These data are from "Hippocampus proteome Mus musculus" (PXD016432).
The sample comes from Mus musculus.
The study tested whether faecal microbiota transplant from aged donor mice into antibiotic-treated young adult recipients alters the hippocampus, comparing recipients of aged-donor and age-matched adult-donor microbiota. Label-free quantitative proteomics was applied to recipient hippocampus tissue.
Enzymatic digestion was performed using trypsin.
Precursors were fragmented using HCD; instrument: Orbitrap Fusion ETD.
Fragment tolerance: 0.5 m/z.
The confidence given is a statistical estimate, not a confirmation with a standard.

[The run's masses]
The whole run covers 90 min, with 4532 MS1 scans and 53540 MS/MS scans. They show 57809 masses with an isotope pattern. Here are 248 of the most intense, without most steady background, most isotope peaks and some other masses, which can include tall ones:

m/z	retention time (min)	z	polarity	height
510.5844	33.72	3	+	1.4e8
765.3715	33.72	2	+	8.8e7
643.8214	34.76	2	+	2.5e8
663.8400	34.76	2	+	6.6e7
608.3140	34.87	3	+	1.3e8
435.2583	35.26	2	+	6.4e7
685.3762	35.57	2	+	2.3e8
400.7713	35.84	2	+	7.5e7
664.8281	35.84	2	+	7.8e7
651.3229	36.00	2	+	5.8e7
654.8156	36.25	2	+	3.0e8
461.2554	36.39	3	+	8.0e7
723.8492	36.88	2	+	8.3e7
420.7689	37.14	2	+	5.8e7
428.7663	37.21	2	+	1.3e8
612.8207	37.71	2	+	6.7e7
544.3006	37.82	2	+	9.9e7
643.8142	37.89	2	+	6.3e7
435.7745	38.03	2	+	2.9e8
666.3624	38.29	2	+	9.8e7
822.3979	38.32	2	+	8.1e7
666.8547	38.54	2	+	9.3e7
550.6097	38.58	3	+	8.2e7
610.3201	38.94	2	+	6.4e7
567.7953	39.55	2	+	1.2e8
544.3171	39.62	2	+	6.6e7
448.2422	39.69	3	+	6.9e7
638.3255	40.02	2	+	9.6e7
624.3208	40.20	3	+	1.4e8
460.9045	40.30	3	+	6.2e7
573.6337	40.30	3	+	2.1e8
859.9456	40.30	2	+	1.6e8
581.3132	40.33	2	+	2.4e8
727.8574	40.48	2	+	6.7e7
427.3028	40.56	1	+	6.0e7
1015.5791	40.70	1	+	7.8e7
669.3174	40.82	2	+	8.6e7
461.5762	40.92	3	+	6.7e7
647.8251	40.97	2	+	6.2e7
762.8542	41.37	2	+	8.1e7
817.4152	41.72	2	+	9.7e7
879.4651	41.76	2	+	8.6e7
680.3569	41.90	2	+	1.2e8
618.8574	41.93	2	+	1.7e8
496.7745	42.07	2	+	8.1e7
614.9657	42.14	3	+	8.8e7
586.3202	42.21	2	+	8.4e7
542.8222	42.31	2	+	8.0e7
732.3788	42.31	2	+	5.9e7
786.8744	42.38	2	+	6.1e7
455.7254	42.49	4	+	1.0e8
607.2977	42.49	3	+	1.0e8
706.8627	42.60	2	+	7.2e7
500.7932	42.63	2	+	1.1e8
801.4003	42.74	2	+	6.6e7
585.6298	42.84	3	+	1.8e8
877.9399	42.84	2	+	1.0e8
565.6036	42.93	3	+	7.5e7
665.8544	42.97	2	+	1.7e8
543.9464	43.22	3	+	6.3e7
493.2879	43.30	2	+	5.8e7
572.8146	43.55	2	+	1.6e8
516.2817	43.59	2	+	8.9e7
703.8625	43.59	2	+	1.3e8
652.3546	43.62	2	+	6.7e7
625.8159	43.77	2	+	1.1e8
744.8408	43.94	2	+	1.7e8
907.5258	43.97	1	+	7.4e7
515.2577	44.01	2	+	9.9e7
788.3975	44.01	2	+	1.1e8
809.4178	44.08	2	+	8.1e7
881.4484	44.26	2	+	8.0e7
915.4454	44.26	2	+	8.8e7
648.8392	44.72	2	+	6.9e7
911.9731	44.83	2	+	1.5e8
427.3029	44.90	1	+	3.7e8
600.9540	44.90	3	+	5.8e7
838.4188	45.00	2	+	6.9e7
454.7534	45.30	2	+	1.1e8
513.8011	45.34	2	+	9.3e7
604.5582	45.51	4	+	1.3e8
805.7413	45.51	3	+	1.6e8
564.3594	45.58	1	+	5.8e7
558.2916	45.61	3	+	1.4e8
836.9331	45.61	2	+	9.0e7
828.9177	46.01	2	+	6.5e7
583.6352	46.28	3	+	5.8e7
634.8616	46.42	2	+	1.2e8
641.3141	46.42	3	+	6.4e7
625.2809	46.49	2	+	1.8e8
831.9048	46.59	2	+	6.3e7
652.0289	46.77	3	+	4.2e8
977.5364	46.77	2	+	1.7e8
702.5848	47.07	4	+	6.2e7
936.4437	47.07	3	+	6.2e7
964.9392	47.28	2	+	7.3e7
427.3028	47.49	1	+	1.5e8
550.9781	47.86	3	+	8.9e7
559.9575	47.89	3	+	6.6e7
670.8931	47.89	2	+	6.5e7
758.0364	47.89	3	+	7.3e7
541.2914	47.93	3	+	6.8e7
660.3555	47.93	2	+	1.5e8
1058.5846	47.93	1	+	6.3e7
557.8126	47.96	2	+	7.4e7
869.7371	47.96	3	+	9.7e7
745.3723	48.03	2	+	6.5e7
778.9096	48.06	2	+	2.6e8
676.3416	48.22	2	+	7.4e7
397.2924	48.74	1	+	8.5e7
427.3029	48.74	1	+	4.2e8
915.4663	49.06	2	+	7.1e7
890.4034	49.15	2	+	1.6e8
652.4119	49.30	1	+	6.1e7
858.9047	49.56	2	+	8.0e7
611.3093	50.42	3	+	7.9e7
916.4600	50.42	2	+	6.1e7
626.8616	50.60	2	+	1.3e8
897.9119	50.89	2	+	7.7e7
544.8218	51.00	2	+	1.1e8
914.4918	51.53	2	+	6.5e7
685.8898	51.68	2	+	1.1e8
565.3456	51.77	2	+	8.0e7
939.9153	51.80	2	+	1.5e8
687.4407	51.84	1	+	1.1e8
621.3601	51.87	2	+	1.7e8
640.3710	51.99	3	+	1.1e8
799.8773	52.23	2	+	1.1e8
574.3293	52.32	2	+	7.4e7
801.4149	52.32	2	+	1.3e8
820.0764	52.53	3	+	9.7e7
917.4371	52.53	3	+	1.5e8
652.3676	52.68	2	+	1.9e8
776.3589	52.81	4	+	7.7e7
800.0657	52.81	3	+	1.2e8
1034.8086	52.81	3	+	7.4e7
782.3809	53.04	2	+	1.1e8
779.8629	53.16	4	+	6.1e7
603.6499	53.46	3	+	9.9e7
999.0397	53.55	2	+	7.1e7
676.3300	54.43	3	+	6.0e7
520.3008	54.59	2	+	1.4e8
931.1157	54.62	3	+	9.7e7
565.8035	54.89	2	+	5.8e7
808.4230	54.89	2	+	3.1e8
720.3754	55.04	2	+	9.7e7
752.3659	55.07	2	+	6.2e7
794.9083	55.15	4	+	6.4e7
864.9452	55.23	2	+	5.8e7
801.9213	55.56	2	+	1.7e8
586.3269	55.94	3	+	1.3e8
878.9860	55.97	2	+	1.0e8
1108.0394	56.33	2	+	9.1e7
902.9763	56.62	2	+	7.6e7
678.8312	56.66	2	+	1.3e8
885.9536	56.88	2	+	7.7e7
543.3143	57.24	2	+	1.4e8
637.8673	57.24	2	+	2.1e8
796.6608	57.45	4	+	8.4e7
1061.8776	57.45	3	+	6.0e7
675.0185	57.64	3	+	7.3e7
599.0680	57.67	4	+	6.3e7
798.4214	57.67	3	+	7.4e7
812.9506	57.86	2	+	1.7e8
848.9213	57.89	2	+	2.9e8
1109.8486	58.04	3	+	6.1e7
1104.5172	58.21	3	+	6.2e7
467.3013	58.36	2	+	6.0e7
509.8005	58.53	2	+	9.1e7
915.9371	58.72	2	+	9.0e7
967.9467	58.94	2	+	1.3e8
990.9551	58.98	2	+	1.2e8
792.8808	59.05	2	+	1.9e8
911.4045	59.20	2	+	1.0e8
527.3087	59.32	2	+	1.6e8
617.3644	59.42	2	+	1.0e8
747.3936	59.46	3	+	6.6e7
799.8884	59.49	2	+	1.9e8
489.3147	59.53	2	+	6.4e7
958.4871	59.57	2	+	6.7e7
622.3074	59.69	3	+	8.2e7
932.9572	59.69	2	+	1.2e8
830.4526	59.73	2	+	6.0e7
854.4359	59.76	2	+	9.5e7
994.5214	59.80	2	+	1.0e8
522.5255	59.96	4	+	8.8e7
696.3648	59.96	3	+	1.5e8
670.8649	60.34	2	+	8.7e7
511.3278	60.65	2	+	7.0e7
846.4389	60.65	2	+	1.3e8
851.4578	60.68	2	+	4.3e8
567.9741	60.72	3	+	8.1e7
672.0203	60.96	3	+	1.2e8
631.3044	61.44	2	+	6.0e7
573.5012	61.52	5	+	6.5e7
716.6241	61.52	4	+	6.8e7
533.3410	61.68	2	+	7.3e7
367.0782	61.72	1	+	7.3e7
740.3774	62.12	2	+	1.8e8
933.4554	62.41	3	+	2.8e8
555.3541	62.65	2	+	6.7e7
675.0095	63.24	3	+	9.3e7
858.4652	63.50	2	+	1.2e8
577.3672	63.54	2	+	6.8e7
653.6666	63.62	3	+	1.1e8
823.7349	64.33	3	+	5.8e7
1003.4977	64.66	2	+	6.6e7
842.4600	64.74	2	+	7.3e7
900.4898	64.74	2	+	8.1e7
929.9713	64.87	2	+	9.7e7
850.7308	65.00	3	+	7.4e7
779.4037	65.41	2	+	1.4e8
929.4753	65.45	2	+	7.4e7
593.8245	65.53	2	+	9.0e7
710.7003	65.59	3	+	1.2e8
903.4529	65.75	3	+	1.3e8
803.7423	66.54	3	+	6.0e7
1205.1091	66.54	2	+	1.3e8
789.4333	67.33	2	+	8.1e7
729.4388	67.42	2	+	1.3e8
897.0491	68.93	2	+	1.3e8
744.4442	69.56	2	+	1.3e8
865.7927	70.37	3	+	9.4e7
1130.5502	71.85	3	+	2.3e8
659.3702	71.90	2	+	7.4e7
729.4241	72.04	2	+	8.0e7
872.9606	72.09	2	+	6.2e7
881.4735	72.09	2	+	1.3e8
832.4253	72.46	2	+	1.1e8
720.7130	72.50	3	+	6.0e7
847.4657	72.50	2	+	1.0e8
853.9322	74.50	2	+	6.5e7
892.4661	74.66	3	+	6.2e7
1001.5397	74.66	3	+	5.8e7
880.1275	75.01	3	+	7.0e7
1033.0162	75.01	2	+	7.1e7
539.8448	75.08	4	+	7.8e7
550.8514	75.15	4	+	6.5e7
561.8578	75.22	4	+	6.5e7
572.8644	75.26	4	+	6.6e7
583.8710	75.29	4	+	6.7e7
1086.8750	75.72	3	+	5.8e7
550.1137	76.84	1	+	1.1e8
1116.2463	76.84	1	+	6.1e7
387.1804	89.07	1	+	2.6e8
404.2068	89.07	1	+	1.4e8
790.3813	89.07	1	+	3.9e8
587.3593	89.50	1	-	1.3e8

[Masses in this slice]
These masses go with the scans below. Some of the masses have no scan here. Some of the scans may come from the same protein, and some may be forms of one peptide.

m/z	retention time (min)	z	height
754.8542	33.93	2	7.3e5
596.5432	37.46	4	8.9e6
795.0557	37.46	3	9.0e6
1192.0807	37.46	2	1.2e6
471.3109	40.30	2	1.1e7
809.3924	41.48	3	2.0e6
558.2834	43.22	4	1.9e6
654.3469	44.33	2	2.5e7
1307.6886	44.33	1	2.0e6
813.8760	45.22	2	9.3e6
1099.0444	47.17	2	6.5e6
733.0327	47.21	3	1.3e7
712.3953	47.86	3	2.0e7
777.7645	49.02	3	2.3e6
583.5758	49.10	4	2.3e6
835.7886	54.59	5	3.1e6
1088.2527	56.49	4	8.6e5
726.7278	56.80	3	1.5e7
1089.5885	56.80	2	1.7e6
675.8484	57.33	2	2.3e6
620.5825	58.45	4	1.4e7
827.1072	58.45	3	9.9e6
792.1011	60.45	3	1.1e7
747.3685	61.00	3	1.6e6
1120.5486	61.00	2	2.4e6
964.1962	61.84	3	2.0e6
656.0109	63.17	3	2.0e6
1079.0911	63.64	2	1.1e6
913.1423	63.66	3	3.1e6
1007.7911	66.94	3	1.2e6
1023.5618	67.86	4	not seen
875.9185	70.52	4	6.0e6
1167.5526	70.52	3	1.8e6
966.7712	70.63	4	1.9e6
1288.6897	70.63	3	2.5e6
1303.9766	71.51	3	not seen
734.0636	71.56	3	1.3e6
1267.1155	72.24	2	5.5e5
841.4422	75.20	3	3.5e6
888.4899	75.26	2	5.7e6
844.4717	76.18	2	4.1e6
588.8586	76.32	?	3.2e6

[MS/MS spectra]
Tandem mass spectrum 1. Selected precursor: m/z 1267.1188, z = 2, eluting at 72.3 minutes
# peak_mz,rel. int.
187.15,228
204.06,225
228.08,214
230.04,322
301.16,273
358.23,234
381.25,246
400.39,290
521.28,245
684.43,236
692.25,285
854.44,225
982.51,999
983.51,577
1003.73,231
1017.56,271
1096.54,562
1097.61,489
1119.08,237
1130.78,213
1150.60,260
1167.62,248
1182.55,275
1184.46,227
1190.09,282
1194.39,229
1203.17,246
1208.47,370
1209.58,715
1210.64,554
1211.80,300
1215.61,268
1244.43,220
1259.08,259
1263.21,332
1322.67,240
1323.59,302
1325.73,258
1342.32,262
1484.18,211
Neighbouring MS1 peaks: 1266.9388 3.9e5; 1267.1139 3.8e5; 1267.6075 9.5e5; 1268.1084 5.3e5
Labelled peaks: 982.51 (y8+) | 1209.58 (y10+) | 983.51 (y8+ 13C) | 1096.54 (y9+) | 1210.64 (y10+ 13C) | 1097.61 (y9+ 13C) | 230.04 (b2+) | 400.39 (b4+) | 692.25 (b6+) | 301.16 (b3+) | 1259.08 (parent-NH3++) | 521.28 (y4+) | 1322.67 (y11+) | 684.43 (y5+) | 1194.39 (b10-NH3+)
Matches:
#1 TQAVEYFGEWILNPSNYAFQR (0.90)
From: MAP kinase-activating death domain protein (Madd, Q80U28)

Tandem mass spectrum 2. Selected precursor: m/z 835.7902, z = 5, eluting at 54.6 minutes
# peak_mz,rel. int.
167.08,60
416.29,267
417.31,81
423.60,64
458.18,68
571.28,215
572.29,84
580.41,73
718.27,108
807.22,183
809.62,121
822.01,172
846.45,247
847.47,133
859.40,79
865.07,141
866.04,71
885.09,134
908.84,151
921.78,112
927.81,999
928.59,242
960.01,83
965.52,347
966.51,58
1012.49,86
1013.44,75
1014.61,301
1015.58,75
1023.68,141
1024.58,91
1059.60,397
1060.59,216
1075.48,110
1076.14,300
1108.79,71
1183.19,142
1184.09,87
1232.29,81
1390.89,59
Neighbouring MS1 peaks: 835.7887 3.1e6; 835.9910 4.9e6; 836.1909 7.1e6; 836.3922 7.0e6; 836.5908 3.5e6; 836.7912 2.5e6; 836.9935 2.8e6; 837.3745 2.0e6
Labelled peaks: no assignments
Matches: not identified

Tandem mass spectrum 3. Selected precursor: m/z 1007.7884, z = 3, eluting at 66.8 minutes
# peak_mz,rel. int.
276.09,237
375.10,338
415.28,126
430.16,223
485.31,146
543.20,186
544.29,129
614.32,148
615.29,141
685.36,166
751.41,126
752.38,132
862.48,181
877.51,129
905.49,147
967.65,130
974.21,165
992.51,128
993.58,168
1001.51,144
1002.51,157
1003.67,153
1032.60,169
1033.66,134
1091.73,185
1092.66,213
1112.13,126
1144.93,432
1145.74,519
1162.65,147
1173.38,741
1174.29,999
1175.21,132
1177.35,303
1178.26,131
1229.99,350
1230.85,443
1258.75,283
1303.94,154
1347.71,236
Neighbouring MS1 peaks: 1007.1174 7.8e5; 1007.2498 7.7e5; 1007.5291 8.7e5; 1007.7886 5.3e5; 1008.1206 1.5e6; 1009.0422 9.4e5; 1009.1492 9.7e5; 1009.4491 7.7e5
Labelled peaks: 375.10 (b3+) | 1177.35 (y21++) | 1258.75 (y22++ or y11-NH3+) | 276.09 (b2+) | 1091.73 (y9+) | 685.36 (y18+++) | 1162.65 (y10+) | 877.51 (y7+) | 992.51 (y8+)
Matches:
#1 C(cam)DVMYGIEDTQDTMSLAVDGVVFHYR (0.90)
From: Versican core protein (Vcan, Q62059)

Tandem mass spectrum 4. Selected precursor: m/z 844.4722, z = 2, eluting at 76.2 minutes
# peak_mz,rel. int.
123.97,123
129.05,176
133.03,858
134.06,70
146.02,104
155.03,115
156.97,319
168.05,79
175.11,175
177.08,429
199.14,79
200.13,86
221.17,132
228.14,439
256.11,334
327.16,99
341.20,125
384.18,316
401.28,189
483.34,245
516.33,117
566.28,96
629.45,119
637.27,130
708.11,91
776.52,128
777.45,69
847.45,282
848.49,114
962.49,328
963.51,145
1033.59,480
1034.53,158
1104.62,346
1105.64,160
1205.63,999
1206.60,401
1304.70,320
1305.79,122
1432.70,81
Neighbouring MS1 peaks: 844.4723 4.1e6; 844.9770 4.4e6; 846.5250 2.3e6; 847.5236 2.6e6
Labelled peaks: 1205.63 (y11+) | 1033.59 (y9+) | 228.14 (a2+) | 1206.60 (y11+ 13C) | 1104.62 (y10+) | 256.11 (b2+) | 962.49 (y8+) | 1304.70 (y12+) | 156.97 (b1+) | 384.18 (b3+) | 847.45 (y7+) | 483.34 (b4+) | 401.28 (y3+) | 129.05 (a1+) | 175.11 (y1+) | 1105.64 (y10+ 13C) | 1034.53 (y9+ 13C) | 963.51 (y8+ 13C) | 637.27 (b6-H2O+) | 776.52 (y6+) | 1305.79 (y12+ 13C) | 629.45 (y5+) | 516.33 (y4+) | 848.49 (y7+ 13C) | 566.28 (b5-H2O+) | 708.11 (y13-H2O++) | 1432.70 (y13+) | 777.45 (y6+ 13C)
Matches:
#1 (carb)-IVQVTAADAFLDLIR (0.85)
From: Excitatory amino acid transporter 1 (Slc1a3, P56564)

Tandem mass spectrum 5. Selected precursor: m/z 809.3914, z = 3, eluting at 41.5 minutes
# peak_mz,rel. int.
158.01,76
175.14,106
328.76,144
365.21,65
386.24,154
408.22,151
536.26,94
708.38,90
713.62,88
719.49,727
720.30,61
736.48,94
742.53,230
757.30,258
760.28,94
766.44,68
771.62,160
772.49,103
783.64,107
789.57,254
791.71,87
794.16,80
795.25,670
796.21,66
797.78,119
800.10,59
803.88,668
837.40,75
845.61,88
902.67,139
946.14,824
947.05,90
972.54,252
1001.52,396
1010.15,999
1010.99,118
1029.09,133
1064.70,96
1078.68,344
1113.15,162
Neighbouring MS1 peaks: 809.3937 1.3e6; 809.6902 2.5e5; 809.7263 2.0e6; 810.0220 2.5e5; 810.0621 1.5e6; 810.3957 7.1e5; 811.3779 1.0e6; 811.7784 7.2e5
Labelled peaks: 1010.15 (y18++) | 946.14 (y17++) | 719.49 (y19+++ or y13-H2O++) | 1078.68 (y19++) | 757.30 (y20+++) | 386.24 (y6++) | 408.22 (b3+) | 328.76 (y5++) | 902.67 (y16++) | 175.14 (y1+) | 536.26 (b4+) | 845.61 (y15++)
Matches:
#1 (carb)-NLHQSNFSLSGAQIDDNNPRR (0.35)
From: Dihydropyrimidinase-related protein 1 (Crmp1, P97427), if the peptide is right

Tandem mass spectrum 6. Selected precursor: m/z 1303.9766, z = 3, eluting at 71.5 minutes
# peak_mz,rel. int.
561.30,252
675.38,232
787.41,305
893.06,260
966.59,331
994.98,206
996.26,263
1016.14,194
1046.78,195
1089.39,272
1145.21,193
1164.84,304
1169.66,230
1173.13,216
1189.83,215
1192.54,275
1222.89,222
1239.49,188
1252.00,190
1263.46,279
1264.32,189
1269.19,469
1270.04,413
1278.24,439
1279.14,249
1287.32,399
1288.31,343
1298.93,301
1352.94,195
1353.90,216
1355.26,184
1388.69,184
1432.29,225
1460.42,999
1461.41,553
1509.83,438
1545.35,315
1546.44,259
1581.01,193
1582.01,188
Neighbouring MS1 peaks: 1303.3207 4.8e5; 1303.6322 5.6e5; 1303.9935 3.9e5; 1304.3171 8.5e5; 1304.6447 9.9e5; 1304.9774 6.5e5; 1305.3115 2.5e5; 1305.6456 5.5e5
Labelled peaks: 966.59 (b17++) | 787.41 (y7+) | 1192.54 (y10+) | 893.06 (b16++) | 561.30 (y5+) | 1169.66 (y20-H2O++) | 1016.14 (b18++) | 1239.49 (b22++)
Matches:
#1 KIELAVFHDAPIGYDDFVANC(cam)TIQFEELLQNGSR (0.60)
From: Protein kinase C epsilon type (Prkce, P16054), if the peptide is right

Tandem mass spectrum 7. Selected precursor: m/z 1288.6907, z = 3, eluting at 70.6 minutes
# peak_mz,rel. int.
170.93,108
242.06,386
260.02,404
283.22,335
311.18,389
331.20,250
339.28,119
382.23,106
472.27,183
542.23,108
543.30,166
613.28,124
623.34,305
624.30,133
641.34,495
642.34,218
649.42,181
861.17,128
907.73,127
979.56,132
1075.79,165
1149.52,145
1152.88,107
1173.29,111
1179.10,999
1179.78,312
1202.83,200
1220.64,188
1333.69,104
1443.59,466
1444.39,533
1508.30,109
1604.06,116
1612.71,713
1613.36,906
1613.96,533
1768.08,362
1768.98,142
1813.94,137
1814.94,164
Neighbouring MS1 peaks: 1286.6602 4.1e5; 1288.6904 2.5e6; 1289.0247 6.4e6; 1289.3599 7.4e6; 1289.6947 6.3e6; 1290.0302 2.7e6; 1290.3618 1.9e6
Labelled peaks: 1179.10 (y33+++) | 1612.71 (y29++) | 641.34 (b8+) | 1443.59 (y26++) | 260.02 (b3+) | 242.06 (b3-H2O+) | 623.34 (b8-H2O+) | 331.20 (b4+) | 642.34 (b8+ 13C) | 1220.64 (y11+) | 472.27 (y4+) | 543.30 (y5+) | 1814.94 (y17+ 13C) | 1149.52 (y10+) | 1813.94 (y17+) | 624.30 (b8-H2O+ 13C) | 979.56 (b11+) | 907.73 (y17++) | 613.28 (a8+) | 542.23 (b7+) | 1333.69 (y12+)
Matches:
#1 TSAAPGGVPLQPQDLEFTKLPNGLVIASLENYAPLSR (0.90)
From: Cytochrome b-c1 complex subunit 2, mitochondrial (Uqcrc2, Q9DB77)

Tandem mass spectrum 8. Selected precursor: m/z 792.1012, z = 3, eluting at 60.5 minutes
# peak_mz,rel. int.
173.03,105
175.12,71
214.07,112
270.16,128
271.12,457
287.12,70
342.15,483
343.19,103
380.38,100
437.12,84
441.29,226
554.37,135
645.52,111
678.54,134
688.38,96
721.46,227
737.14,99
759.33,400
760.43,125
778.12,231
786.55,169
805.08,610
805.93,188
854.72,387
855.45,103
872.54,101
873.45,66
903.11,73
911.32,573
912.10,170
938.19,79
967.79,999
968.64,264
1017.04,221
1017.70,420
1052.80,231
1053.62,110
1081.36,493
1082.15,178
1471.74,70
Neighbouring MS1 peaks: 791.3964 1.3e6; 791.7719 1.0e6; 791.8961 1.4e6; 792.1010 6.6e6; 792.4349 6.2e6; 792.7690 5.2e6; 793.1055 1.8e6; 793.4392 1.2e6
Labelled peaks: 967.79 (y17++) | 805.08 (y14++) | 911.32 (y16++) | 1081.36 (y20++) | 342.15 (b4+) | 271.12 (b3+) | 759.33 (y6+) | 854.72 (y15++) | 1052.80 (y19++) | 721.46 (y20+++) | 441.29 (b5+) | 1017.04 (y18++) | 554.37 (b6+) | 678.54 (y18+++) | 760.43 (y6+ 13C) | 214.07 (b2+) | 645.52 (y17+++) | 855.45 (y7-NH3+) | 872.54 (y7+) | 380.38 (y6++) | 688.38 (y5+) | 175.12 (y1+) | 1471.74 (y13+) | 873.45 (y7+ 13C)
Matches:
#1 (carb)-GLGAVILVHAENGDLIAQEQKR (0.80)
From: Dihydropyrimidinase-related protein 1 (Crmp1, P97427), if the peptide is right

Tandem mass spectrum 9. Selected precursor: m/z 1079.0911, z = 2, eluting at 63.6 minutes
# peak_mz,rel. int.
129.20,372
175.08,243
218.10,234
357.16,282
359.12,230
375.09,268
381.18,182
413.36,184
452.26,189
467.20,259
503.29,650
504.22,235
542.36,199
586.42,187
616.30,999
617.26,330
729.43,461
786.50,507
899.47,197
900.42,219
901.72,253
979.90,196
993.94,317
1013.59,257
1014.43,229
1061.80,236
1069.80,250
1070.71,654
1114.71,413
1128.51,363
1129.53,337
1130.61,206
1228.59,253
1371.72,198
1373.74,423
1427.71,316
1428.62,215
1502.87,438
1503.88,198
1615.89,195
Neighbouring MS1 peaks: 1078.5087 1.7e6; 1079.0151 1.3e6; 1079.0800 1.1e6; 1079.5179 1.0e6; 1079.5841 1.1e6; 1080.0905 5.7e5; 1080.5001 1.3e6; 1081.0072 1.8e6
Labelled peaks: 786.50 (y7+) | 1502.87 (y13+) | 1373.74 (y12+) | 1114.71 (y10+) | 993.94 (y17++) | 1013.59 (y9+) | 175.08 (y1+) | 542.36 (b5+) | 1371.72 (b12+) | 1503.88 (y13+ 13C) | 899.47 (y8+) | 1615.89 (y14+) | 586.42 (y5+) | 413.36 (b4+)
Matches:
#1 GIKNELEC(cam)VTNISLANIIR (0.99)
From: Actin-binding protein WASF1 (Wasf1, Q8R5H6)

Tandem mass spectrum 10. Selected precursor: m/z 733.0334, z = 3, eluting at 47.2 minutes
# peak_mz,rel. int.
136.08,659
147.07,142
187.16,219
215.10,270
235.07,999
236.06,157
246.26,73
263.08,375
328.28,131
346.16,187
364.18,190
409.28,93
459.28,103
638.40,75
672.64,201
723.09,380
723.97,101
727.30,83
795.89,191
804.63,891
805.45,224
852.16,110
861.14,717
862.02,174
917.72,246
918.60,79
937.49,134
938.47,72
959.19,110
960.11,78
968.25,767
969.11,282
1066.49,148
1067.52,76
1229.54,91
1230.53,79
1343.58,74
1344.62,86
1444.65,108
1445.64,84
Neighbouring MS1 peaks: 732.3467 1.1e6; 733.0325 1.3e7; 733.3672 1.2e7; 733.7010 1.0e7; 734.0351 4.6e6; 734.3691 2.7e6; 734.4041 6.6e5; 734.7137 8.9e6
Labelled peaks: 235.07 (a2+) | 804.63 (y13++) | 968.25 (y16++) | 861.14 (y14++) | 136.08 (immonium Y) | 723.09 (y12++) | 263.08 (b2+) | 917.72 (y15++) | 364.18 (b3+) | 346.16 (b3-H2O+) | 1066.49 (y9+) | 147.07 (y1+) | 937.49 (y8+) | 959.19 (y16-H2O++) | 1444.65 (y12+) | 459.28 (b4-H2O+) | 409.28 (y3+) | 1229.54 (y10+) | 1445.64 (y12+ 13C) | 727.30 (parent-H2O+++) | 1230.53 (y10+ 13C) | 1067.52 (y9+ 13C) | 638.40 (y5+) | 1343.58 (y11+) | 246.26 (y2+) | 938.47 (y8+ 13C)
Matches:
#1 YVTLIYTNYENGKNDYVK (0.99)
From: Glutathione S-transferase P 1 (Gstp1, P19157)

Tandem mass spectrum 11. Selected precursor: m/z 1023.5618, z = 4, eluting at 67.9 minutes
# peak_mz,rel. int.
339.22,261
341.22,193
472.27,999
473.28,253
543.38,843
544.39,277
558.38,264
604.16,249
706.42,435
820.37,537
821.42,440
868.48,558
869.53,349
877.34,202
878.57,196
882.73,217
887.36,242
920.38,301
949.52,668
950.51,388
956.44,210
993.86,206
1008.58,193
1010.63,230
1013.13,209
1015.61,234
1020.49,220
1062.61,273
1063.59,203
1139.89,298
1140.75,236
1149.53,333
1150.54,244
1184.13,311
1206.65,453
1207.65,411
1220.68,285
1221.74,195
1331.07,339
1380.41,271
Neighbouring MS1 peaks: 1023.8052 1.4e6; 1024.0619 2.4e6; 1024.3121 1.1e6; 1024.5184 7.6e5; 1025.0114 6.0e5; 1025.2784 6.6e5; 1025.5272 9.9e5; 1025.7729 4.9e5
Compared with scan 7, the neutral mass is about 227.17 Da heavier. Recurring here: scan 7's y4+, y5+, y10+ and y11+. Shifted by that mass: scan 7's b4+ to 558.38 (b6+ here), b8+ to 868.48 (b10+ here), b11+ to 1206.65 (b13+ here).
Labelled peaks: 472.27 (y4+) | 543.38 (y5+) | 949.52 (y8+) | 868.48 (b10+) | 820.37 (y7+) | 1206.65 (b13+) | 706.42 (y6+) | 1207.65 (b13+ 13C) | 950.51 (y8+ 13C) | 869.53 (b10+ 13C) | 1331.07 (y24++) | 1149.53 (y10+) | 920.38 (b27+++) | 1139.89 (b22++) | 1220.68 (y11+) | 544.39 (y5+ 13C) | 1062.61 (y9+) | 558.38 (b6+) | 473.28 (y4+ 13C) | 604.16 (b13++) | 1150.54 (y10+ 13C) | 887.36 (b26+++) | 1063.59 (y9+ 13C) | 1221.74 (y11+ 13C)
Matches:
#1 VKTSAAPGGVPLQPQDLEFTKLPNGLVIASLENYAPLSR (0.90)
From: Cytochrome b-c1 complex subunit 2, mitochondrial (Uqcrc2, Q9DB77)

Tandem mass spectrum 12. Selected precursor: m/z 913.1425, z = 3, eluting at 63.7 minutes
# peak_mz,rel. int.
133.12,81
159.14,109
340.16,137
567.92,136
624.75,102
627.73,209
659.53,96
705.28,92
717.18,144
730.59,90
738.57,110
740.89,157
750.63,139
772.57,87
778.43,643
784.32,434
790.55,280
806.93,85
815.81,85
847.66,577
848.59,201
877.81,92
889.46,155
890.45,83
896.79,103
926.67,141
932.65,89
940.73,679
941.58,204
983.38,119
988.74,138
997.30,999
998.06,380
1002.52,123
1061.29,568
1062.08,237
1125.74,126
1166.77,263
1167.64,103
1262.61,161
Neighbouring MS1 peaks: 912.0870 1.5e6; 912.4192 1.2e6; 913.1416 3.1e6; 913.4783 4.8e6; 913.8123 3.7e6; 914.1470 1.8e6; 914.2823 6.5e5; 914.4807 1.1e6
Labelled peaks: no assignments
Matches: unidentified

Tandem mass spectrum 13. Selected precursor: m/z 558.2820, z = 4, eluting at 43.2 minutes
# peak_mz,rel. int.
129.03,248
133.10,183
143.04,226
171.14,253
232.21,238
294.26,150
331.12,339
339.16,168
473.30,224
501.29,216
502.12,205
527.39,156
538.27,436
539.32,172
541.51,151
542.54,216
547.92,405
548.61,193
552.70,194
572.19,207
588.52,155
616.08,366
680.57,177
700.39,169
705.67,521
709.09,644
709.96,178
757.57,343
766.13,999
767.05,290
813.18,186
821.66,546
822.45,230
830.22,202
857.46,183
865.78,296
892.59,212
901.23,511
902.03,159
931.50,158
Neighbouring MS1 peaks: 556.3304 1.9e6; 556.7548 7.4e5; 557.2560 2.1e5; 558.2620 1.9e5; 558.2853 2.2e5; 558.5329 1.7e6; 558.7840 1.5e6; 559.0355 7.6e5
Labelled peaks: 766.13 (y13++) | 709.09 (y12++) | 901.23 (y16++) | 538.27 (y4+) | 616.08 (y10++) | 331.12 (b3+) | 865.78 (y15++) | 171.14 (b2+) | 129.03 (y1-H2O+) | 143.04 (a2+) | 473.30 (y12+++ or a5+) | 501.29 (b5+) | 572.19 (b6+) | 830.22 (y14++) | 680.57 (y11++) | 539.32 (y4+ 13C) | 931.50 (y7+) | 294.26 (y2+)
Matches:
#1 LGC(cam)VAAQNGEDAIKQHPFFK (0.99)
From: Protein kinase C epsilon type (Prkce, P16054)

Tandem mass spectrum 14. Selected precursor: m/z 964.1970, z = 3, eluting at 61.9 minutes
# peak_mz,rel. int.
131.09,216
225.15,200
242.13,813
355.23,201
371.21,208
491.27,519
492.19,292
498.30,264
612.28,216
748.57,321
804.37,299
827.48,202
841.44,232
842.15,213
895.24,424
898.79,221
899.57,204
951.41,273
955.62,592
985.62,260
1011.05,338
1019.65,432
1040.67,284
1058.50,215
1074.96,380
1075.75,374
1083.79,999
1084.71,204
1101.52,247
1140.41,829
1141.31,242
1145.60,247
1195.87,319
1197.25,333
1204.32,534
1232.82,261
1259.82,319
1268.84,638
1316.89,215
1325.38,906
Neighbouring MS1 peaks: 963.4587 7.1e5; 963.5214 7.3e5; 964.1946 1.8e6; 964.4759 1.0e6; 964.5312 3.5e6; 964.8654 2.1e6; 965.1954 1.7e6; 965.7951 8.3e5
Labelled peaks: 1083.79 (y17++) | 1325.38 (y21++) | 1140.41 (y18++) | 242.13 (b2+) | 1268.84 (y20++) | 955.62 (y15++) | 1204.32 (y19++) | 1019.65 (y16++) | 1040.67 (y8-H2O+) | 898.79 (y14++) | 612.28 (b5+) | 1058.50 (y8+) | 355.23 (b3+) | 225.15 (b2-NH3+)
Matches:
#1 LQLEQIQQLQQQLQLQLEEQKQR (0.90)
From: Protein bassoon (Bsn, O88737)

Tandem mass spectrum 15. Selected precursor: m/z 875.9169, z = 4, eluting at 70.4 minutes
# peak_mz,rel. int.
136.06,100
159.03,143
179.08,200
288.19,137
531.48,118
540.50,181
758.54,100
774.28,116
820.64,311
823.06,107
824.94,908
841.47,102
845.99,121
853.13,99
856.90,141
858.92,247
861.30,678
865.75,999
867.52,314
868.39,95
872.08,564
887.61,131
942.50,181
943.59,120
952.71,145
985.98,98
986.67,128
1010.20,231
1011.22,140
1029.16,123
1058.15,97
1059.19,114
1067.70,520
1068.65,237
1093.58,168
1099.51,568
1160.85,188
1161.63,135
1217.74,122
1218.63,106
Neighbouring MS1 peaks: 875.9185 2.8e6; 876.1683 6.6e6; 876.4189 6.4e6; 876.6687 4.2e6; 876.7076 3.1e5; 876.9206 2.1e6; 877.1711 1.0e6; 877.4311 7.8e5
Labelled peaks: 1067.70 (y16++ or b9+) | 867.52 (b7+) | 1010.20 (y15++) | 1160.85 (y17++) | 942.50 (y7+) | 540.50 (y8++) | 952.71 (y14++) | 159.03 (immonium W) | 288.19 (y2+) | 1029.16 (b24+++) | 1217.74 (y18++) | 845.99 (y19+++) | 943.59 (y7+ 13C) | 531.48 (y4+) | 774.28 (y17+++) | 841.47 (y6+) | 136.06 (immonium Y) | 758.54 (y11++) | 868.39 (b7+ 13C)
Matches:
#1 (cam)-YPIEHGIVTNWDDMEKIWHHTFYNELR (0.55)
#2 YPIEH(cam)GIVTNWDDMEKIWHHTFYNELR (0.15)
From: Actin, cytoplasmic 2 (Actg1, P63260) (or a close relative), if the peptide is right

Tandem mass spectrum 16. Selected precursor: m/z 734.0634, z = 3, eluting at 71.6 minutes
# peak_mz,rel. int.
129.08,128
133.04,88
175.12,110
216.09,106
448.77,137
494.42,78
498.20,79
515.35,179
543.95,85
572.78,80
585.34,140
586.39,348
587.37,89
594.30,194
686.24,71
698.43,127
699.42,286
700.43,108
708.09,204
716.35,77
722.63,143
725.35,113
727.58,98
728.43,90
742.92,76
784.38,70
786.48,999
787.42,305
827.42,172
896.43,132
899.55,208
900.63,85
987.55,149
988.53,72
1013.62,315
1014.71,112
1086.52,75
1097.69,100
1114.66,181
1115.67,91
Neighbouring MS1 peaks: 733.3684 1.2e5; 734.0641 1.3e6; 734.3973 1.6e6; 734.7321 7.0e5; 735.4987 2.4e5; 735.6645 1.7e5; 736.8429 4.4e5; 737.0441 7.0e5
Against scan 9, this peptide measures about 43.00 Da heavier. Recurring here: that scan's y1+, y5+, y7+, y8+ and y10+. Moved by the same mass: that scan's b5+ to 585.34.
Labelled peaks: 786.48 (y7+) | 586.39 (y5+) | 1013.62 (y9+ or b18++) | 787.42 (y7+ 13C) | 699.42 (y6+) | 899.55 (y8+) | 708.09 (b12++) | 594.30 (b10++) | 1114.66 (y10+) | 515.35 (y4+) | 827.42 (b7+) | 987.55 (b8+) | 585.34 (b5+) | 698.43 (b6+) | 175.12 (y1+) | 700.43 (y6+ 13C) | 1115.67 (y10+ 13C) | 587.37 (y5+ 13C) | 543.95 (b9++) | 494.42 (b8++) | 1086.52 (b9+) | 988.53 (b8+ 13C)
Matches:
#1 (carb)-GIKNELEC(cam)VTNISLANIIR (0.60)
From: Actin-binding protein WASF1 (Wasf1, Q8R5H6), if the peptide is right

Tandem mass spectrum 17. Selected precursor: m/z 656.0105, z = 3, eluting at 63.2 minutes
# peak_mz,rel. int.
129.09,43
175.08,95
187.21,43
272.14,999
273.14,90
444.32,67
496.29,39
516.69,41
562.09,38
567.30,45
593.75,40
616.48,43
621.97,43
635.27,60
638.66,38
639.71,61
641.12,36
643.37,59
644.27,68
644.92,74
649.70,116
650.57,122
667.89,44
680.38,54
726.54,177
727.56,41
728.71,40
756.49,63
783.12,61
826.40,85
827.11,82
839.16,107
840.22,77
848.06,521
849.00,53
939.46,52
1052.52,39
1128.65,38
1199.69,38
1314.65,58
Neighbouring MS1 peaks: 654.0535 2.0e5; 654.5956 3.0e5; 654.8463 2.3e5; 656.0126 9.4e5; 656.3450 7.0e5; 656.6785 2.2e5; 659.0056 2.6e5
Labelled peaks: 272.14 (y2+) | 848.06 (b15++) | 726.54 (b13++) | 649.70 (parent-H2O+++) | 839.16 (b15-H2O++) | 175.08 (y1+) | 826.40 (y7-NH3+) | 680.38 (b6+) | 939.46 (b8+) | 567.30 (b5+) | 667.89 (b12-H2O++) | 1052.52 (b9+) | 496.29 (b4+)
Matches:
#1 (carb)-SLHDALC(cam)VLAQTVKDPR (0.70)
From: T-complex protein 1 subunit beta (Cct2, P80314), if the peptide is right

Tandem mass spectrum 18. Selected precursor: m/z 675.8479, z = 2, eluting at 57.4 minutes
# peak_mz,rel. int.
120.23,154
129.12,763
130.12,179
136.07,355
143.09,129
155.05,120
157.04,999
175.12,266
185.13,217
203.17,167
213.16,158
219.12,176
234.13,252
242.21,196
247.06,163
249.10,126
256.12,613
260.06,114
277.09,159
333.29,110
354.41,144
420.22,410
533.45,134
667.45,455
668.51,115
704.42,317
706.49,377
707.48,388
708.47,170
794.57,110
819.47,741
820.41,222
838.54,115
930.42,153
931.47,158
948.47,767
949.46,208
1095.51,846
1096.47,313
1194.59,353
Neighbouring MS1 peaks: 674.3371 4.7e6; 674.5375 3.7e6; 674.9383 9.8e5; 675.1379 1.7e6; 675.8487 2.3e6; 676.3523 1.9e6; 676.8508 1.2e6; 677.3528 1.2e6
Labelled peaks: 157.04 (b1+) | 1095.51 (y10+) | 948.47 (y9+) | 129.12 (a1+) | 819.47 (y8+) | 256.12 (b2+) | 420.22 (y4+) | 1194.59 (y11+) | 704.42 (y7+) | 1096.47 (y10+ 13C) | 234.13 (y2+) | 820.41 (y8+ 13C) | 949.46 (y9+ 13C) | 931.47 (b8+) | 930.42 (y9-H2O+) | 533.45 (y5+) | 333.29 (y3+)
Matches:
#1 (carb)-IVFEDGNISVSK (0.85)
From: Dihydropyrimidinase-related protein 1 (Crmp1, P97427)

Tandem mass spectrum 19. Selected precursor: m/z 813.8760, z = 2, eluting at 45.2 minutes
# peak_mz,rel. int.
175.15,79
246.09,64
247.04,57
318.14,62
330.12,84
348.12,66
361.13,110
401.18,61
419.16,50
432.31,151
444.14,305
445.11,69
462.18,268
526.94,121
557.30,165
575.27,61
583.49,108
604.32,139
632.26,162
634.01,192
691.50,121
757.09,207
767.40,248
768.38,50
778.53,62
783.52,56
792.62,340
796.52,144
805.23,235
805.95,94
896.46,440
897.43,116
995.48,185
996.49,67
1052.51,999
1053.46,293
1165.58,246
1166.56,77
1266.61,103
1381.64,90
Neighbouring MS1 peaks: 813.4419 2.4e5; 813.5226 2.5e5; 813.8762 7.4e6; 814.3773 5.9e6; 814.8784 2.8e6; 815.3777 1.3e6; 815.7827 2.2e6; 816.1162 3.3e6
Labelled peaks: 1052.51 (y9+) | 896.46 (y7+) | 444.14 (b4-H2O+) | 1053.46 (y9+ 13C) | 462.18 (b4+) | 767.40 (y6+) | 1165.58 (y10+) | 757.09 (y13++) | 634.01 (y11++) | 995.48 (y8+) | 557.30 (b5-H2O+) | 632.26 (b6+) | 432.31 (y3+) | 604.32 (y5+) | 526.94 (y9++) | 691.50 (y12++) | 897.43 (y7+ 13C) | 361.13 (b3+) | 583.49 (y10++) | 1266.61 (y11+) | 1381.64 (y12+) | 175.15 (y1+) | 1166.56 (y10+ 13C) | 996.49 (y8+ 13C) | 246.09 (b2+) | 575.27 (b5+) | 768.38 (y6+ 13C)
Matches:
#1 (carb)-AMDTLGVEYGDKER (0.85)
From: Guanine nucleotide-binding protein G(o) subunit alpha (Gnao1, P18872)

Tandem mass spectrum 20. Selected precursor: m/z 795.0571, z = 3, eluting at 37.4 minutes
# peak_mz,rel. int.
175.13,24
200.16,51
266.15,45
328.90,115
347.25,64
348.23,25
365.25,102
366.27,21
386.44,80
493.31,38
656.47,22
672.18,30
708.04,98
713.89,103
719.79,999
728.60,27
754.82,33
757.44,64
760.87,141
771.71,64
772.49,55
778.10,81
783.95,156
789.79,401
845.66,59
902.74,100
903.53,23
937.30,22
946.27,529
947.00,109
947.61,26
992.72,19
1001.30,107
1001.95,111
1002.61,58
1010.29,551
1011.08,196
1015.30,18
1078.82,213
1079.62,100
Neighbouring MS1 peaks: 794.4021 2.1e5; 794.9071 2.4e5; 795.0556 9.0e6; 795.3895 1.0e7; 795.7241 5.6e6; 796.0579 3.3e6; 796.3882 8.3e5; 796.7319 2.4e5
Labelled peaks: 1010.29 (y18++) | 946.27 (y17++) | 1078.82 (y19++) | 328.90 (y5++) | 1001.30 (y18-H2O++ or y18-NH3++) | 365.25 (b3+) | 902.74 (y16++) | 386.44 (y6++) | 347.25 (b3-H2O+) | 845.66 (y15++) | 200.16 (a2+) | 493.31 (b4+) | 672.18 (y12++) | 728.60 (y13++) | 175.13 (y1+) | 656.47 (y5+) | 366.27 (b3+ 13C)
Matches:
#1 NLHQSNFSLSGAQIDDNNPRR (0.99)
From: Dihydropyrimidinase-related protein 1 (Crmp1, P97427)

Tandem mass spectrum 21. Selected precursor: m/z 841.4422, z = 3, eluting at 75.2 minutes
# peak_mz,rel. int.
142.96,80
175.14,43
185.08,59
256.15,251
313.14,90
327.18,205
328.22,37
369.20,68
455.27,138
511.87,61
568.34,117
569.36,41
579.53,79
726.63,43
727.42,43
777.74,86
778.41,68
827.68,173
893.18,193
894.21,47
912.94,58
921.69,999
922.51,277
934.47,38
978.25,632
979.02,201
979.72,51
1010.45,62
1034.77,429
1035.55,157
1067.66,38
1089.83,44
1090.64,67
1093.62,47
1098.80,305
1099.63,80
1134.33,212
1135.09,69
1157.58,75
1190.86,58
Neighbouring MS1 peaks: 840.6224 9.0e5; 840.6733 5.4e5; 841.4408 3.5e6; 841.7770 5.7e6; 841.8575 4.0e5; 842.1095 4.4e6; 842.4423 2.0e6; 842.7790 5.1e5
Labelled peaks: 921.69 (y15++) | 978.25 (y16++) | 1034.77 (y17++) | 1098.80 (y18++) | 256.15 (b2+) | 1134.33 (y19++) | 327.18 (b3+) | 893.18 (y14++) | 827.68 (y13++) | 455.27 (b4+) | 568.34 (b5+) | 142.96 (b1+) | 1010.45 (y8+) | 1190.86 (y20++) | 175.14 (y1+) | 569.36 (b5+ 13C)
Matches:
#1 (carb)-VLAQLLGMVC(cam)EVRPQVHPNYR (0.85)
From: V-type proton ATPase subunit G 2 (Atp6v1g2, Q9WTT4)

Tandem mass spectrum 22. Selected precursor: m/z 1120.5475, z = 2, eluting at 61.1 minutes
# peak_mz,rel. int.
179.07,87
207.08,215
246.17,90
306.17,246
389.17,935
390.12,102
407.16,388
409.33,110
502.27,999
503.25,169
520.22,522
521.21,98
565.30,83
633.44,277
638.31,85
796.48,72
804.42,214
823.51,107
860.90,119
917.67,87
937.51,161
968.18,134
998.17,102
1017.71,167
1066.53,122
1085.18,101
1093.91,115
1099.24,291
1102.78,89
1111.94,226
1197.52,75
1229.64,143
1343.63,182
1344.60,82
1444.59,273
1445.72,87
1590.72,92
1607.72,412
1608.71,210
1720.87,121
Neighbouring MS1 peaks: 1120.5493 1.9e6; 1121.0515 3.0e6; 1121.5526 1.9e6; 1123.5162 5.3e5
Compared with scan 10, this peptide measures about 43.00 Da heavier. Shared peaks include that scan's y9+, y10+, y11+, y12+, y13++, y14++, y15++ and y16++. Shifted by that mass: scan 10's b2+ to 306.17, b3+ to 407.16.
Labelled peaks: 502.27 (b4-H2O+) | 389.17 (b3-H2O+) | 520.22 (b4+) | 1607.72 (y13+) | 407.16 (b3+) | 633.44 (b5+) | 1444.59 (y12+) | 306.17 (b2+) | 207.08 (b1+) | 804.42 (y13++) | 1608.71 (y13+ 13C) | 1343.63 (y11+) | 503.25 (b4-H2O+ 13C) | 1017.71 (y17++) | 937.51 (y8+) | 1229.64 (y10+) | 968.18 (y16++) | 1066.53 (y9+) | 1720.87 (y14+) | 860.90 (y14++) | 409.33 (y3+) | 823.51 (y7+) | 998.17 (b16++) | 390.12 (b3-H2O+ 13C) | 521.21 (b4+ 13C) | 1590.72 (y13-NH3+) | 246.17 (y2+) | 179.07 (a1+) | 917.67 (y15++) | 1445.72 (y12+ 13C) | 638.31 (y5+) | 1344.60 (y11+ 13C) | 796.48 (b6+)
Matches:
#1 (carb)-YVTLIYTNYENGKNDYVK (0.90)
From: Glutathione S-transferase P 1 (Gstp1, P19157)

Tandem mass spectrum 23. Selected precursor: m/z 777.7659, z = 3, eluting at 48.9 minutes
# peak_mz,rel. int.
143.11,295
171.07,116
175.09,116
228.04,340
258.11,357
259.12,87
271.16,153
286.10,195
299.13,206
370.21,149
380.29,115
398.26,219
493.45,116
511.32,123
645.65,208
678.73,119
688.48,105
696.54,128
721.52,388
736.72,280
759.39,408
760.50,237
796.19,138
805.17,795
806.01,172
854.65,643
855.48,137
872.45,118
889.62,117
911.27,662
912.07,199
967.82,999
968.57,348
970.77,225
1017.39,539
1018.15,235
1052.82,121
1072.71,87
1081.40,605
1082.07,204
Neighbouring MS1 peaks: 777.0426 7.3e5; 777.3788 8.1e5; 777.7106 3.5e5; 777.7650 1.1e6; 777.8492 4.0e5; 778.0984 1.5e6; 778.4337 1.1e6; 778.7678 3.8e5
Labelled peaks: 967.82 (y17++) | 805.17 (y14++) | 911.27 (y16++) | 854.65 (y15++) | 1081.40 (y20++) | 1017.39 (y18++) | 759.39 (y6+) | 721.52 (b15-H2O++ or y20+++) | 968.57 (y8-NH3+) | 228.04 (b3+) | 143.11 (a2+) | 736.72 (y13++) | 760.50 (y6+ 13C) | 398.26 (b5+) | 645.65 (y17+++) | 299.13 (b4+) | 286.10 (y2-NH3+) | 271.16 (a4+) | 370.21 (a5+) | 511.32 (b6+) | 1052.82 (y19++) | 678.73 (y18+++) | 872.45 (y7+) | 171.07 (b2+) | 493.45 (y8++ or b6-H2O+) | 175.09 (y1+) | 380.29 (b5-H2O+ or y6++) | 688.48 (y5+)
Matches:
#1 GLGAVILVHAENGDLIAQEQKR (0.99)
From: Dihydropyrimidinase-related protein 1 (Crmp1, P97427)

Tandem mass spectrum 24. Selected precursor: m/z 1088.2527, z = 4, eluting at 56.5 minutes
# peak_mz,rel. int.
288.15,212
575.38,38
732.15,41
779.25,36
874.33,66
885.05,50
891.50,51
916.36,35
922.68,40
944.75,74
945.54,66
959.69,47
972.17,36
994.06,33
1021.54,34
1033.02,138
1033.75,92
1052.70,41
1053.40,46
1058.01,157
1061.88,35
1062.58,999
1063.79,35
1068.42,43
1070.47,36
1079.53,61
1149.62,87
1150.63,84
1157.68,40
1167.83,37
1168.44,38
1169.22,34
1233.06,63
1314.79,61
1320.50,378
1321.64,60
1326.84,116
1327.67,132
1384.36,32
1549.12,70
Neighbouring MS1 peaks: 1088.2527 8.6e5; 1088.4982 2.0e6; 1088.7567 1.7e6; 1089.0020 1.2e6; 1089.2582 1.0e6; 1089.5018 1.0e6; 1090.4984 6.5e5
Labelled peaks: 288.15 (y2+) | 1149.62 (b9+) | 874.33 (b7+) | 1233.06 (b21++) | 1079.53 (b18++) | 891.50 (b15++) | 1068.42 (y17++) | 575.38 (b9++) | 1070.47 (b18-H2O++) | 1021.54 (b8+)
Matches:
#1 FRC(cam)PEALFQPSFLGMESC(cam)GIHETTFNSIM(cam)KC(cam)DVDIR (0.20)
#2 FRC(cam)PEALFQPSFLGMESC(cam)GIHETTFNSIMKC(cam)D(cam)VDIR (0.05)
#3 FRC(cam)PEALFQPSFLGMESC(cam)GIHETTFNSIMKC(cam)DVD(cam)IR (0.05)
From: Actin, cytoplasmic 2 (Actg1, P63260) (or a close relative), if the peptide is right

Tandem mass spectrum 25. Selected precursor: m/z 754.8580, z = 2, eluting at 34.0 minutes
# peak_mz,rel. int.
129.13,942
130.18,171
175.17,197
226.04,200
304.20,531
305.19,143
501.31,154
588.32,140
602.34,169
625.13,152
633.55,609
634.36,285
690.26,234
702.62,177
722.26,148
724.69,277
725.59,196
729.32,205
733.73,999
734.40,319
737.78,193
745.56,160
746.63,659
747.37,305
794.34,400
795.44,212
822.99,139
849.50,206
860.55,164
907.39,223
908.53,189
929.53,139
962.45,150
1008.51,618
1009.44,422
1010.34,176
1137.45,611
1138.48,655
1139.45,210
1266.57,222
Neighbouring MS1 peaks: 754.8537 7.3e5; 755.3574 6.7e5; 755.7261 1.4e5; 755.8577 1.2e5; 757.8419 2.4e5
Labelled peaks: 1008.51 (y8+) | 1137.45 (y9+) | 633.55 (y10++) | 304.20 (y2+) | 1009.44 (y8+ 13C) | 794.34 (y6+) | 634.36 (y5+) | 907.39 (y7+) | 795.44 (y6+ 13C) | 226.04 (b2-H2O+) | 175.17 (y1+) | 602.34 (b5+) | 501.31 (b4+) | 962.45 (b8+)
Matches:
#1 (carb)-SIKETIC(cam)SQDER (0.85)
From: Coronin-1C (Coro1c, Q9WUM4)

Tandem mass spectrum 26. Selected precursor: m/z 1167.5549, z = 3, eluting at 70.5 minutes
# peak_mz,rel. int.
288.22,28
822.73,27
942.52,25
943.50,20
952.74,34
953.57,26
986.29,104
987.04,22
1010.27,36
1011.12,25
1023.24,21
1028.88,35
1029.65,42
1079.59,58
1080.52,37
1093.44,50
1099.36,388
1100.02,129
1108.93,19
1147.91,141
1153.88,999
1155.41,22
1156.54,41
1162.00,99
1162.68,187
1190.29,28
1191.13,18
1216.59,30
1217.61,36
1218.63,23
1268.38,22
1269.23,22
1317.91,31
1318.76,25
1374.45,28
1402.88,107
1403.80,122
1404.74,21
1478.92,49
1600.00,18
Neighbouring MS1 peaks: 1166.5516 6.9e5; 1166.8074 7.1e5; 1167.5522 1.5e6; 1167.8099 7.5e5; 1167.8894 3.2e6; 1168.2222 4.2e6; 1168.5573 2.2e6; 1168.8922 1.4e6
Labelled peaks: 1403.80 (b22++) | 1402.88 (y22++ or y10+) | 1162.00 (parent-H2O+++) | 1079.59 (y8+) | 1080.52 (y8+ 13C) | 1217.61 (y18++) | 1010.27 (y15++) | 952.74 (y14++) | 1317.91 (y20++) | 1216.59 (y9+) | 1374.45 (y21++) | 288.22 (y2+) | 822.73 (y12++) | 942.52 (y7+) | 1268.38 (y19++)
Matches:
#1 (cam)-YPIEHGIVTNWDDMEKIWHHTFYNELR (0.45)
#2 YPIEH(cam)GIVTNWDDMEKIWHHTFYNELR (0.20)
#3 YPIE(cam)HGIVTNWDDMEKIWHHTFYNELR (0.05)
From: Actin, cytoplasmic 2 (Actg1, P63260) (or a close relative), if the peptide is right

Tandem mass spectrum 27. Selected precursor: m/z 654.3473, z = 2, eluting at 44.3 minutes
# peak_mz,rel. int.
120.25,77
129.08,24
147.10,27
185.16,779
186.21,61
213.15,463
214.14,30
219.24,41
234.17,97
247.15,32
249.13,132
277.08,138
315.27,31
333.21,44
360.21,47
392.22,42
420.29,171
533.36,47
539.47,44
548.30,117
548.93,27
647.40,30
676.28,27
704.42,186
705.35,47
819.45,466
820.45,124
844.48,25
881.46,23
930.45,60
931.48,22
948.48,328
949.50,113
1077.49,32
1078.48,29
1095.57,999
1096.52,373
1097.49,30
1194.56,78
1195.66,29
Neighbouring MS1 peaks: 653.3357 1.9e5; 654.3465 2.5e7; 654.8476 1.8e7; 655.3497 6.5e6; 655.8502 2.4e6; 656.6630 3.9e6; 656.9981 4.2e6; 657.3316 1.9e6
Against scan 18, the neutral mass is about 43.00 Da lighter. Recurring here: scan 18's y3+, y4+, y5+, y7+, y8+, y9+, y10+ and y11+. Shifted by that mass: scan 18's b2+ to 213.15.
Labelled peaks: 1095.57 (y10+) | 185.16 (a2+) | 819.45 (y8+) | 213.15 (b2+) | 1096.52 (y10+ 13C) | 948.48 (y9+) | 704.42 (y7+) | 420.29 (y4+) | 820.45 (y8+ 13C) | 548.30 (y10++) | 949.50 (y9+ 13C) | 234.17 (y2+) | 1194.56 (y11+) | 120.25 (immonium F) | 930.45 (y9-H2O+) | 360.21 (b3+) | 533.36 (y5+) | 705.35 (y7+ 13C) | 539.47 (y10-H2O++) | 333.21 (y3+) | 1077.49 (y10-H2O+) | 315.27 (y3-H2O+) | 647.40 (y6+) | 1195.66 (y11+ 13C) | 147.10 (y1+) | 129.08 (y1-H2O+)
Matches:
#1 IVFEDGNISVSK (0.99)
From: Dihydropyrimidinase-related protein 1 (Crmp1, P97427)

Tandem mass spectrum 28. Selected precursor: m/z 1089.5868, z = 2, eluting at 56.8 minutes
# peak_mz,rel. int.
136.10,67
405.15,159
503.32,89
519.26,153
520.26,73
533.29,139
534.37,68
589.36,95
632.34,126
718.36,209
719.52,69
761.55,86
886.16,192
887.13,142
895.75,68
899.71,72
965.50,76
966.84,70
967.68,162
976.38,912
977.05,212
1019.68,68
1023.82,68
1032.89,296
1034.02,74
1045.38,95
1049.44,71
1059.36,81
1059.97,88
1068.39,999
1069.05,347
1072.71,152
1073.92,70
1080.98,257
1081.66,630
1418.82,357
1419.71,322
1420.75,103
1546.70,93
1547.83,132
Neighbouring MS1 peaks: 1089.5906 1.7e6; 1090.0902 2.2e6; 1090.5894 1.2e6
Labelled peaks: 976.38 (y18++) | 1418.82 (y13+) | 1419.71 (y13+ 13C) | 1032.89 (y19++) | 718.36 (y7+) | 519.26 (b5+) | 1547.83 (b14+) | 632.34 (b6+) | 1045.38 (y10+) | 1546.70 (y14+) | 503.32 (y5+) | 719.52 (y7+ 13C) | 895.75 (b16++)
Matches:
#1 (carb)-ALPGHLKPFETLLSQNQGGK (0.85)
From: Glutathione S-transferase P 1 (Gstp1, P19157) (or a close relative)

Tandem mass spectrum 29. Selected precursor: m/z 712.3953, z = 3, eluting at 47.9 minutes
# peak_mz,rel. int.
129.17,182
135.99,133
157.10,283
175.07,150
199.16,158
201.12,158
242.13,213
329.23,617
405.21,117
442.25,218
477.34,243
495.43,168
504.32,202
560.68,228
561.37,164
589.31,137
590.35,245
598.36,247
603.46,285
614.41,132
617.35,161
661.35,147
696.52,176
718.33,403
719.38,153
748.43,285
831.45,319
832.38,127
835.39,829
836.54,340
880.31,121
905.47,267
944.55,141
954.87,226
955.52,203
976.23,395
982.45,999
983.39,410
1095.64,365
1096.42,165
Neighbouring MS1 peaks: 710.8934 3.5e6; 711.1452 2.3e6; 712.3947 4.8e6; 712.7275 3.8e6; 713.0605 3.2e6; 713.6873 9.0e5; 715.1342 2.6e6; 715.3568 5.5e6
Against scan 28, this peptide measures about 42.99 Da lighter. Recurring here: scan 28's y7+ and y18++. Moved by the same mass: scan 28's b6+ to 589.31.
Labelled peaks: 718.33 (y7+) | 976.23 (y18++) | 831.45 (y8+) | 157.10 (a2+) | 129.17 (y1-H2O+) | 561.37 (a6+) | 719.38 (y7+ 13C) | 661.35 (y12++) | 944.55 (y9+) | 589.31 (b6+) | 832.38 (y8+ 13C)
Matches:
#1 ALPGHLKPFETLLSQNQGGK (0.90)
From: Glutathione S-transferase P 1 (Gstp1, P19157) (or a close relative)

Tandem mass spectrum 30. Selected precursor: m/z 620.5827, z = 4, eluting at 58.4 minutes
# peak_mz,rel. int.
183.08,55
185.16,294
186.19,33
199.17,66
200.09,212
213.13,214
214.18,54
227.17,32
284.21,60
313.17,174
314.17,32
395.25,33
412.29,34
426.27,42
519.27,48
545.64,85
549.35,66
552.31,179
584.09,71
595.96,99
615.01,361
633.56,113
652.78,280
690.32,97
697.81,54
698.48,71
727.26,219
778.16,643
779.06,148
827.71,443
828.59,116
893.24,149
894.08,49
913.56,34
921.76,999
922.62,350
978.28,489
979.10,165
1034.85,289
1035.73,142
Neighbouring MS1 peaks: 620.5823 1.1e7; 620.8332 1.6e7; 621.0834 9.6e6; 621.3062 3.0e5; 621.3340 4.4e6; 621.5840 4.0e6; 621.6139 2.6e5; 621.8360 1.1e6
Compared with scan 21, this peptide measures about 43.00 Da lighter. The peaks in common include scan 21's y13++, y14++, y15++, y16++ and y17++. Moved by the same mass: scan 21's b2+ to 213.13, b3+ to 284.21, b4+ to 412.29.
Labelled peaks: 921.76 (y15++) | 778.16 (y12++) | 978.28 (y16++) | 827.71 (y13++) | 615.01 (y15+++) | 185.16 (a2+) | 1034.85 (y17++) | 213.13 (b2+) | 552.31 (y13+++) | 893.24 (y14++) | 633.56 (y10++) | 595.96 (y14+++) | 690.32 (y17+++) | 584.09 (y9++) | 549.35 (y4+) | 284.21 (b3+) | 697.81 (y11++) | 519.27 (y12+++) | 913.56 (y7+) | 412.29 (b4+) | 395.25 (b4-NH3+)
Matches:
#1 VLAQLLGMVC(cam)EVRPQVHPNYR (0.99)
From: V-type proton ATPase subunit G 2 (Atp6v1g2, Q9WTT4)

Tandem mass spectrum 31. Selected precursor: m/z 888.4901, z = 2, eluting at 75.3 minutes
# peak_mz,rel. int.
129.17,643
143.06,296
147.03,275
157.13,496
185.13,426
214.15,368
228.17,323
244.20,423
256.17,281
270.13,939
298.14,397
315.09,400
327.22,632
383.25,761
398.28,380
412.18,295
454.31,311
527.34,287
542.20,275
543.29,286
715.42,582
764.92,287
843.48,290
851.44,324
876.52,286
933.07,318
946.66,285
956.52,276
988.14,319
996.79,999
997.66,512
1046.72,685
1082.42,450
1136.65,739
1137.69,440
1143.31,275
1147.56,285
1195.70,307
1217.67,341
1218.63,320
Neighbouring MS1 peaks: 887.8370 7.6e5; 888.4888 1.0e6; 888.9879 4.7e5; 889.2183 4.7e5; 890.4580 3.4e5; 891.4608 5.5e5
Labelled peaks: 1136.65 (y9+) | 129.17 (y1-H2O+) | 327.22 (b3+) | 1137.69 (y9+ 13C) | 398.28 (b4+) | 214.15 (b2+) | 527.34 (b5+) | 147.03 (y1+)
Matches:
#1 (carb)-AVLAELPQQVVQYFK (0.40)
From: Copine-2 (Cpne2, P59108), if the peptide is right

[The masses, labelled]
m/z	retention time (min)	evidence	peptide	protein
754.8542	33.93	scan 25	(carb)-SIKETIC(cam)SQDER	Coro1c
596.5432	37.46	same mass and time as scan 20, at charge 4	NLHQSNFSLSGAQIDDNNPRR	Crmp1
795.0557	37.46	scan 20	NLHQSNFSLSGAQIDDNNPRR	Crmp1
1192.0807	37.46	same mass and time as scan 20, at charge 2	NLHQSNFSLSGAQIDDNNPRR	Crmp1
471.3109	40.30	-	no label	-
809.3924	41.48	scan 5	(carb)-NLHQSNFSLSGAQIDDNNPRR (only a guess)	Crmp1, if the peptide is right
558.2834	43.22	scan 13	LGC(cam)VAAQNGEDAIKQHPFFK	Prkce
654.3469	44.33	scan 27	IVFEDGNISVSK	Crmp1
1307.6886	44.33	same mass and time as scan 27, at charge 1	IVFEDGNISVSK	Crmp1
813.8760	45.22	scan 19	(carb)-AMDTLGVEYGDKER	Gnao1
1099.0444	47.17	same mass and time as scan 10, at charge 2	YVTLIYTNYENGKNDYVK	Gstp1
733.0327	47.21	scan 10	YVTLIYTNYENGKNDYVK	Gstp1
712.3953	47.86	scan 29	ALPGHLKPFETLLSQNQGGK	Gstp1 (or a close relative)
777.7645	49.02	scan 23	GLGAVILVHAENGDLIAQEQKR	Crmp1
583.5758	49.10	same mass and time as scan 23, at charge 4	GLGAVILVHAENGDLIAQEQKR	Crmp1
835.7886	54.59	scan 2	no label	-
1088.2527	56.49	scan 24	FRC(cam)PEALFQPSFLGMESC(cam)GIHETTFNSIM(cam)KC(cam)DVDIR (only a guess)	Actg1 (or a close relative), if the peptide is right
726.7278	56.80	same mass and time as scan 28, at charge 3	(carb)-ALPGHLKPFETLLSQNQGGK	Gstp1 (or a close relative)
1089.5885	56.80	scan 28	(carb)-ALPGHLKPFETLLSQNQGGK	Gstp1 (or a close relative)
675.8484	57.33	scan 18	(carb)-IVFEDGNISVSK	Crmp1
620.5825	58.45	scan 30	VLAQLLGMVC(cam)EVRPQVHPNYR	Atp6v1g2
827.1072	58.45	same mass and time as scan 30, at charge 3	VLAQLLGMVC(cam)EVRPQVHPNYR	Atp6v1g2
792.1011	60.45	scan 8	(carb)-GLGAVILVHAENGDLIAQEQKR (uncertain)	Crmp1, if the peptide is right
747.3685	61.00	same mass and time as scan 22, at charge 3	(carb)-YVTLIYTNYENGKNDYVK	Gstp1
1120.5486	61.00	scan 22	(carb)-YVTLIYTNYENGKNDYVK	Gstp1
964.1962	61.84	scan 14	LQLEQIQQLQQQLQLQLEEQKQR	Bsn
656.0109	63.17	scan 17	(carb)-SLHDALC(cam)VLAQTVKDPR (uncertain)	Cct2, if the peptide is right
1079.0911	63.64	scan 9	GIKNELEC(cam)VTNISLANIIR	Wasf1
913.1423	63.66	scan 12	no label	-
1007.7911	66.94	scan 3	C(cam)DVMYGIEDTQDTMSLAVDGVVFHYR	Vcan
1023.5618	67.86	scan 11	VKTSAAPGGVPLQPQDLEFTKLPNGLVIASLENYAPLSR	Uqcrc2
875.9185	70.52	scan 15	(cam)-YPIEHGIVTNWDDMEKIWHHTFYNELR (uncertain)	Actg1 (or a close relative), if the peptide is right
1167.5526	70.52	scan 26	(cam)-YPIEHGIVTNWDDMEKIWHHTFYNELR (only a guess)	Actg1 (or a close relative), if the peptide is right
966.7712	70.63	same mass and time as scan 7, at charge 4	TSAAPGGVPLQPQDLEFTKLPNGLVIASLENYAPLSR	Uqcrc2
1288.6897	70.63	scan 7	TSAAPGGVPLQPQDLEFTKLPNGLVIASLENYAPLSR	Uqcrc2
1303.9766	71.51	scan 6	KIELAVFHDAPIGYDDFVANC(cam)TIQFEELLQNGSR (uncertain)	Prkce, if the peptide is right
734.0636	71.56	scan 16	(carb)-GIKNELEC(cam)VTNISLANIIR (uncertain)	Wasf1, if the peptide is right
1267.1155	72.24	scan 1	TQAVEYFGEWILNPSNYAFQR	Madd
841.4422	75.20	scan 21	(carb)-VLAQLLGMVC(cam)EVRPQVHPNYR	Atp6v1g2
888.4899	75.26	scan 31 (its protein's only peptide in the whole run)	(carb)-AVLAELPQQVVQYFK (only a guess)	Cpne2, if the peptide is right (rests on one peptide)
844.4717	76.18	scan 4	(carb)-IVQVTAADAFLDLIR	Slc1a3
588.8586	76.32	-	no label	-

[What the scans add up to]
- Scans 7 and 11: 2 peptides of Cytochrome b-c1 complex subunit 2, mitochondrial (Uqcrc2, Q9DB77). These scans cover residues 22-60 of its 453 residues.
- Scans 10, 22, 28 and 29: 2 peptides of Glutathione S-transferase P 1 (Gstp1, P19157). These scans cover residues 104-141 of its 210 residues. 1 of the peptides could also come from a close relative.
- Scans 18, 20, 23 and 27: 3 peptides of Dihydropyrimidinase-related protein 1 (Crmp1, P97427). These scans cover residues 190-211, 452-463 and 533-553 of its 572 residues. Scans 5 and 8 may belong here too.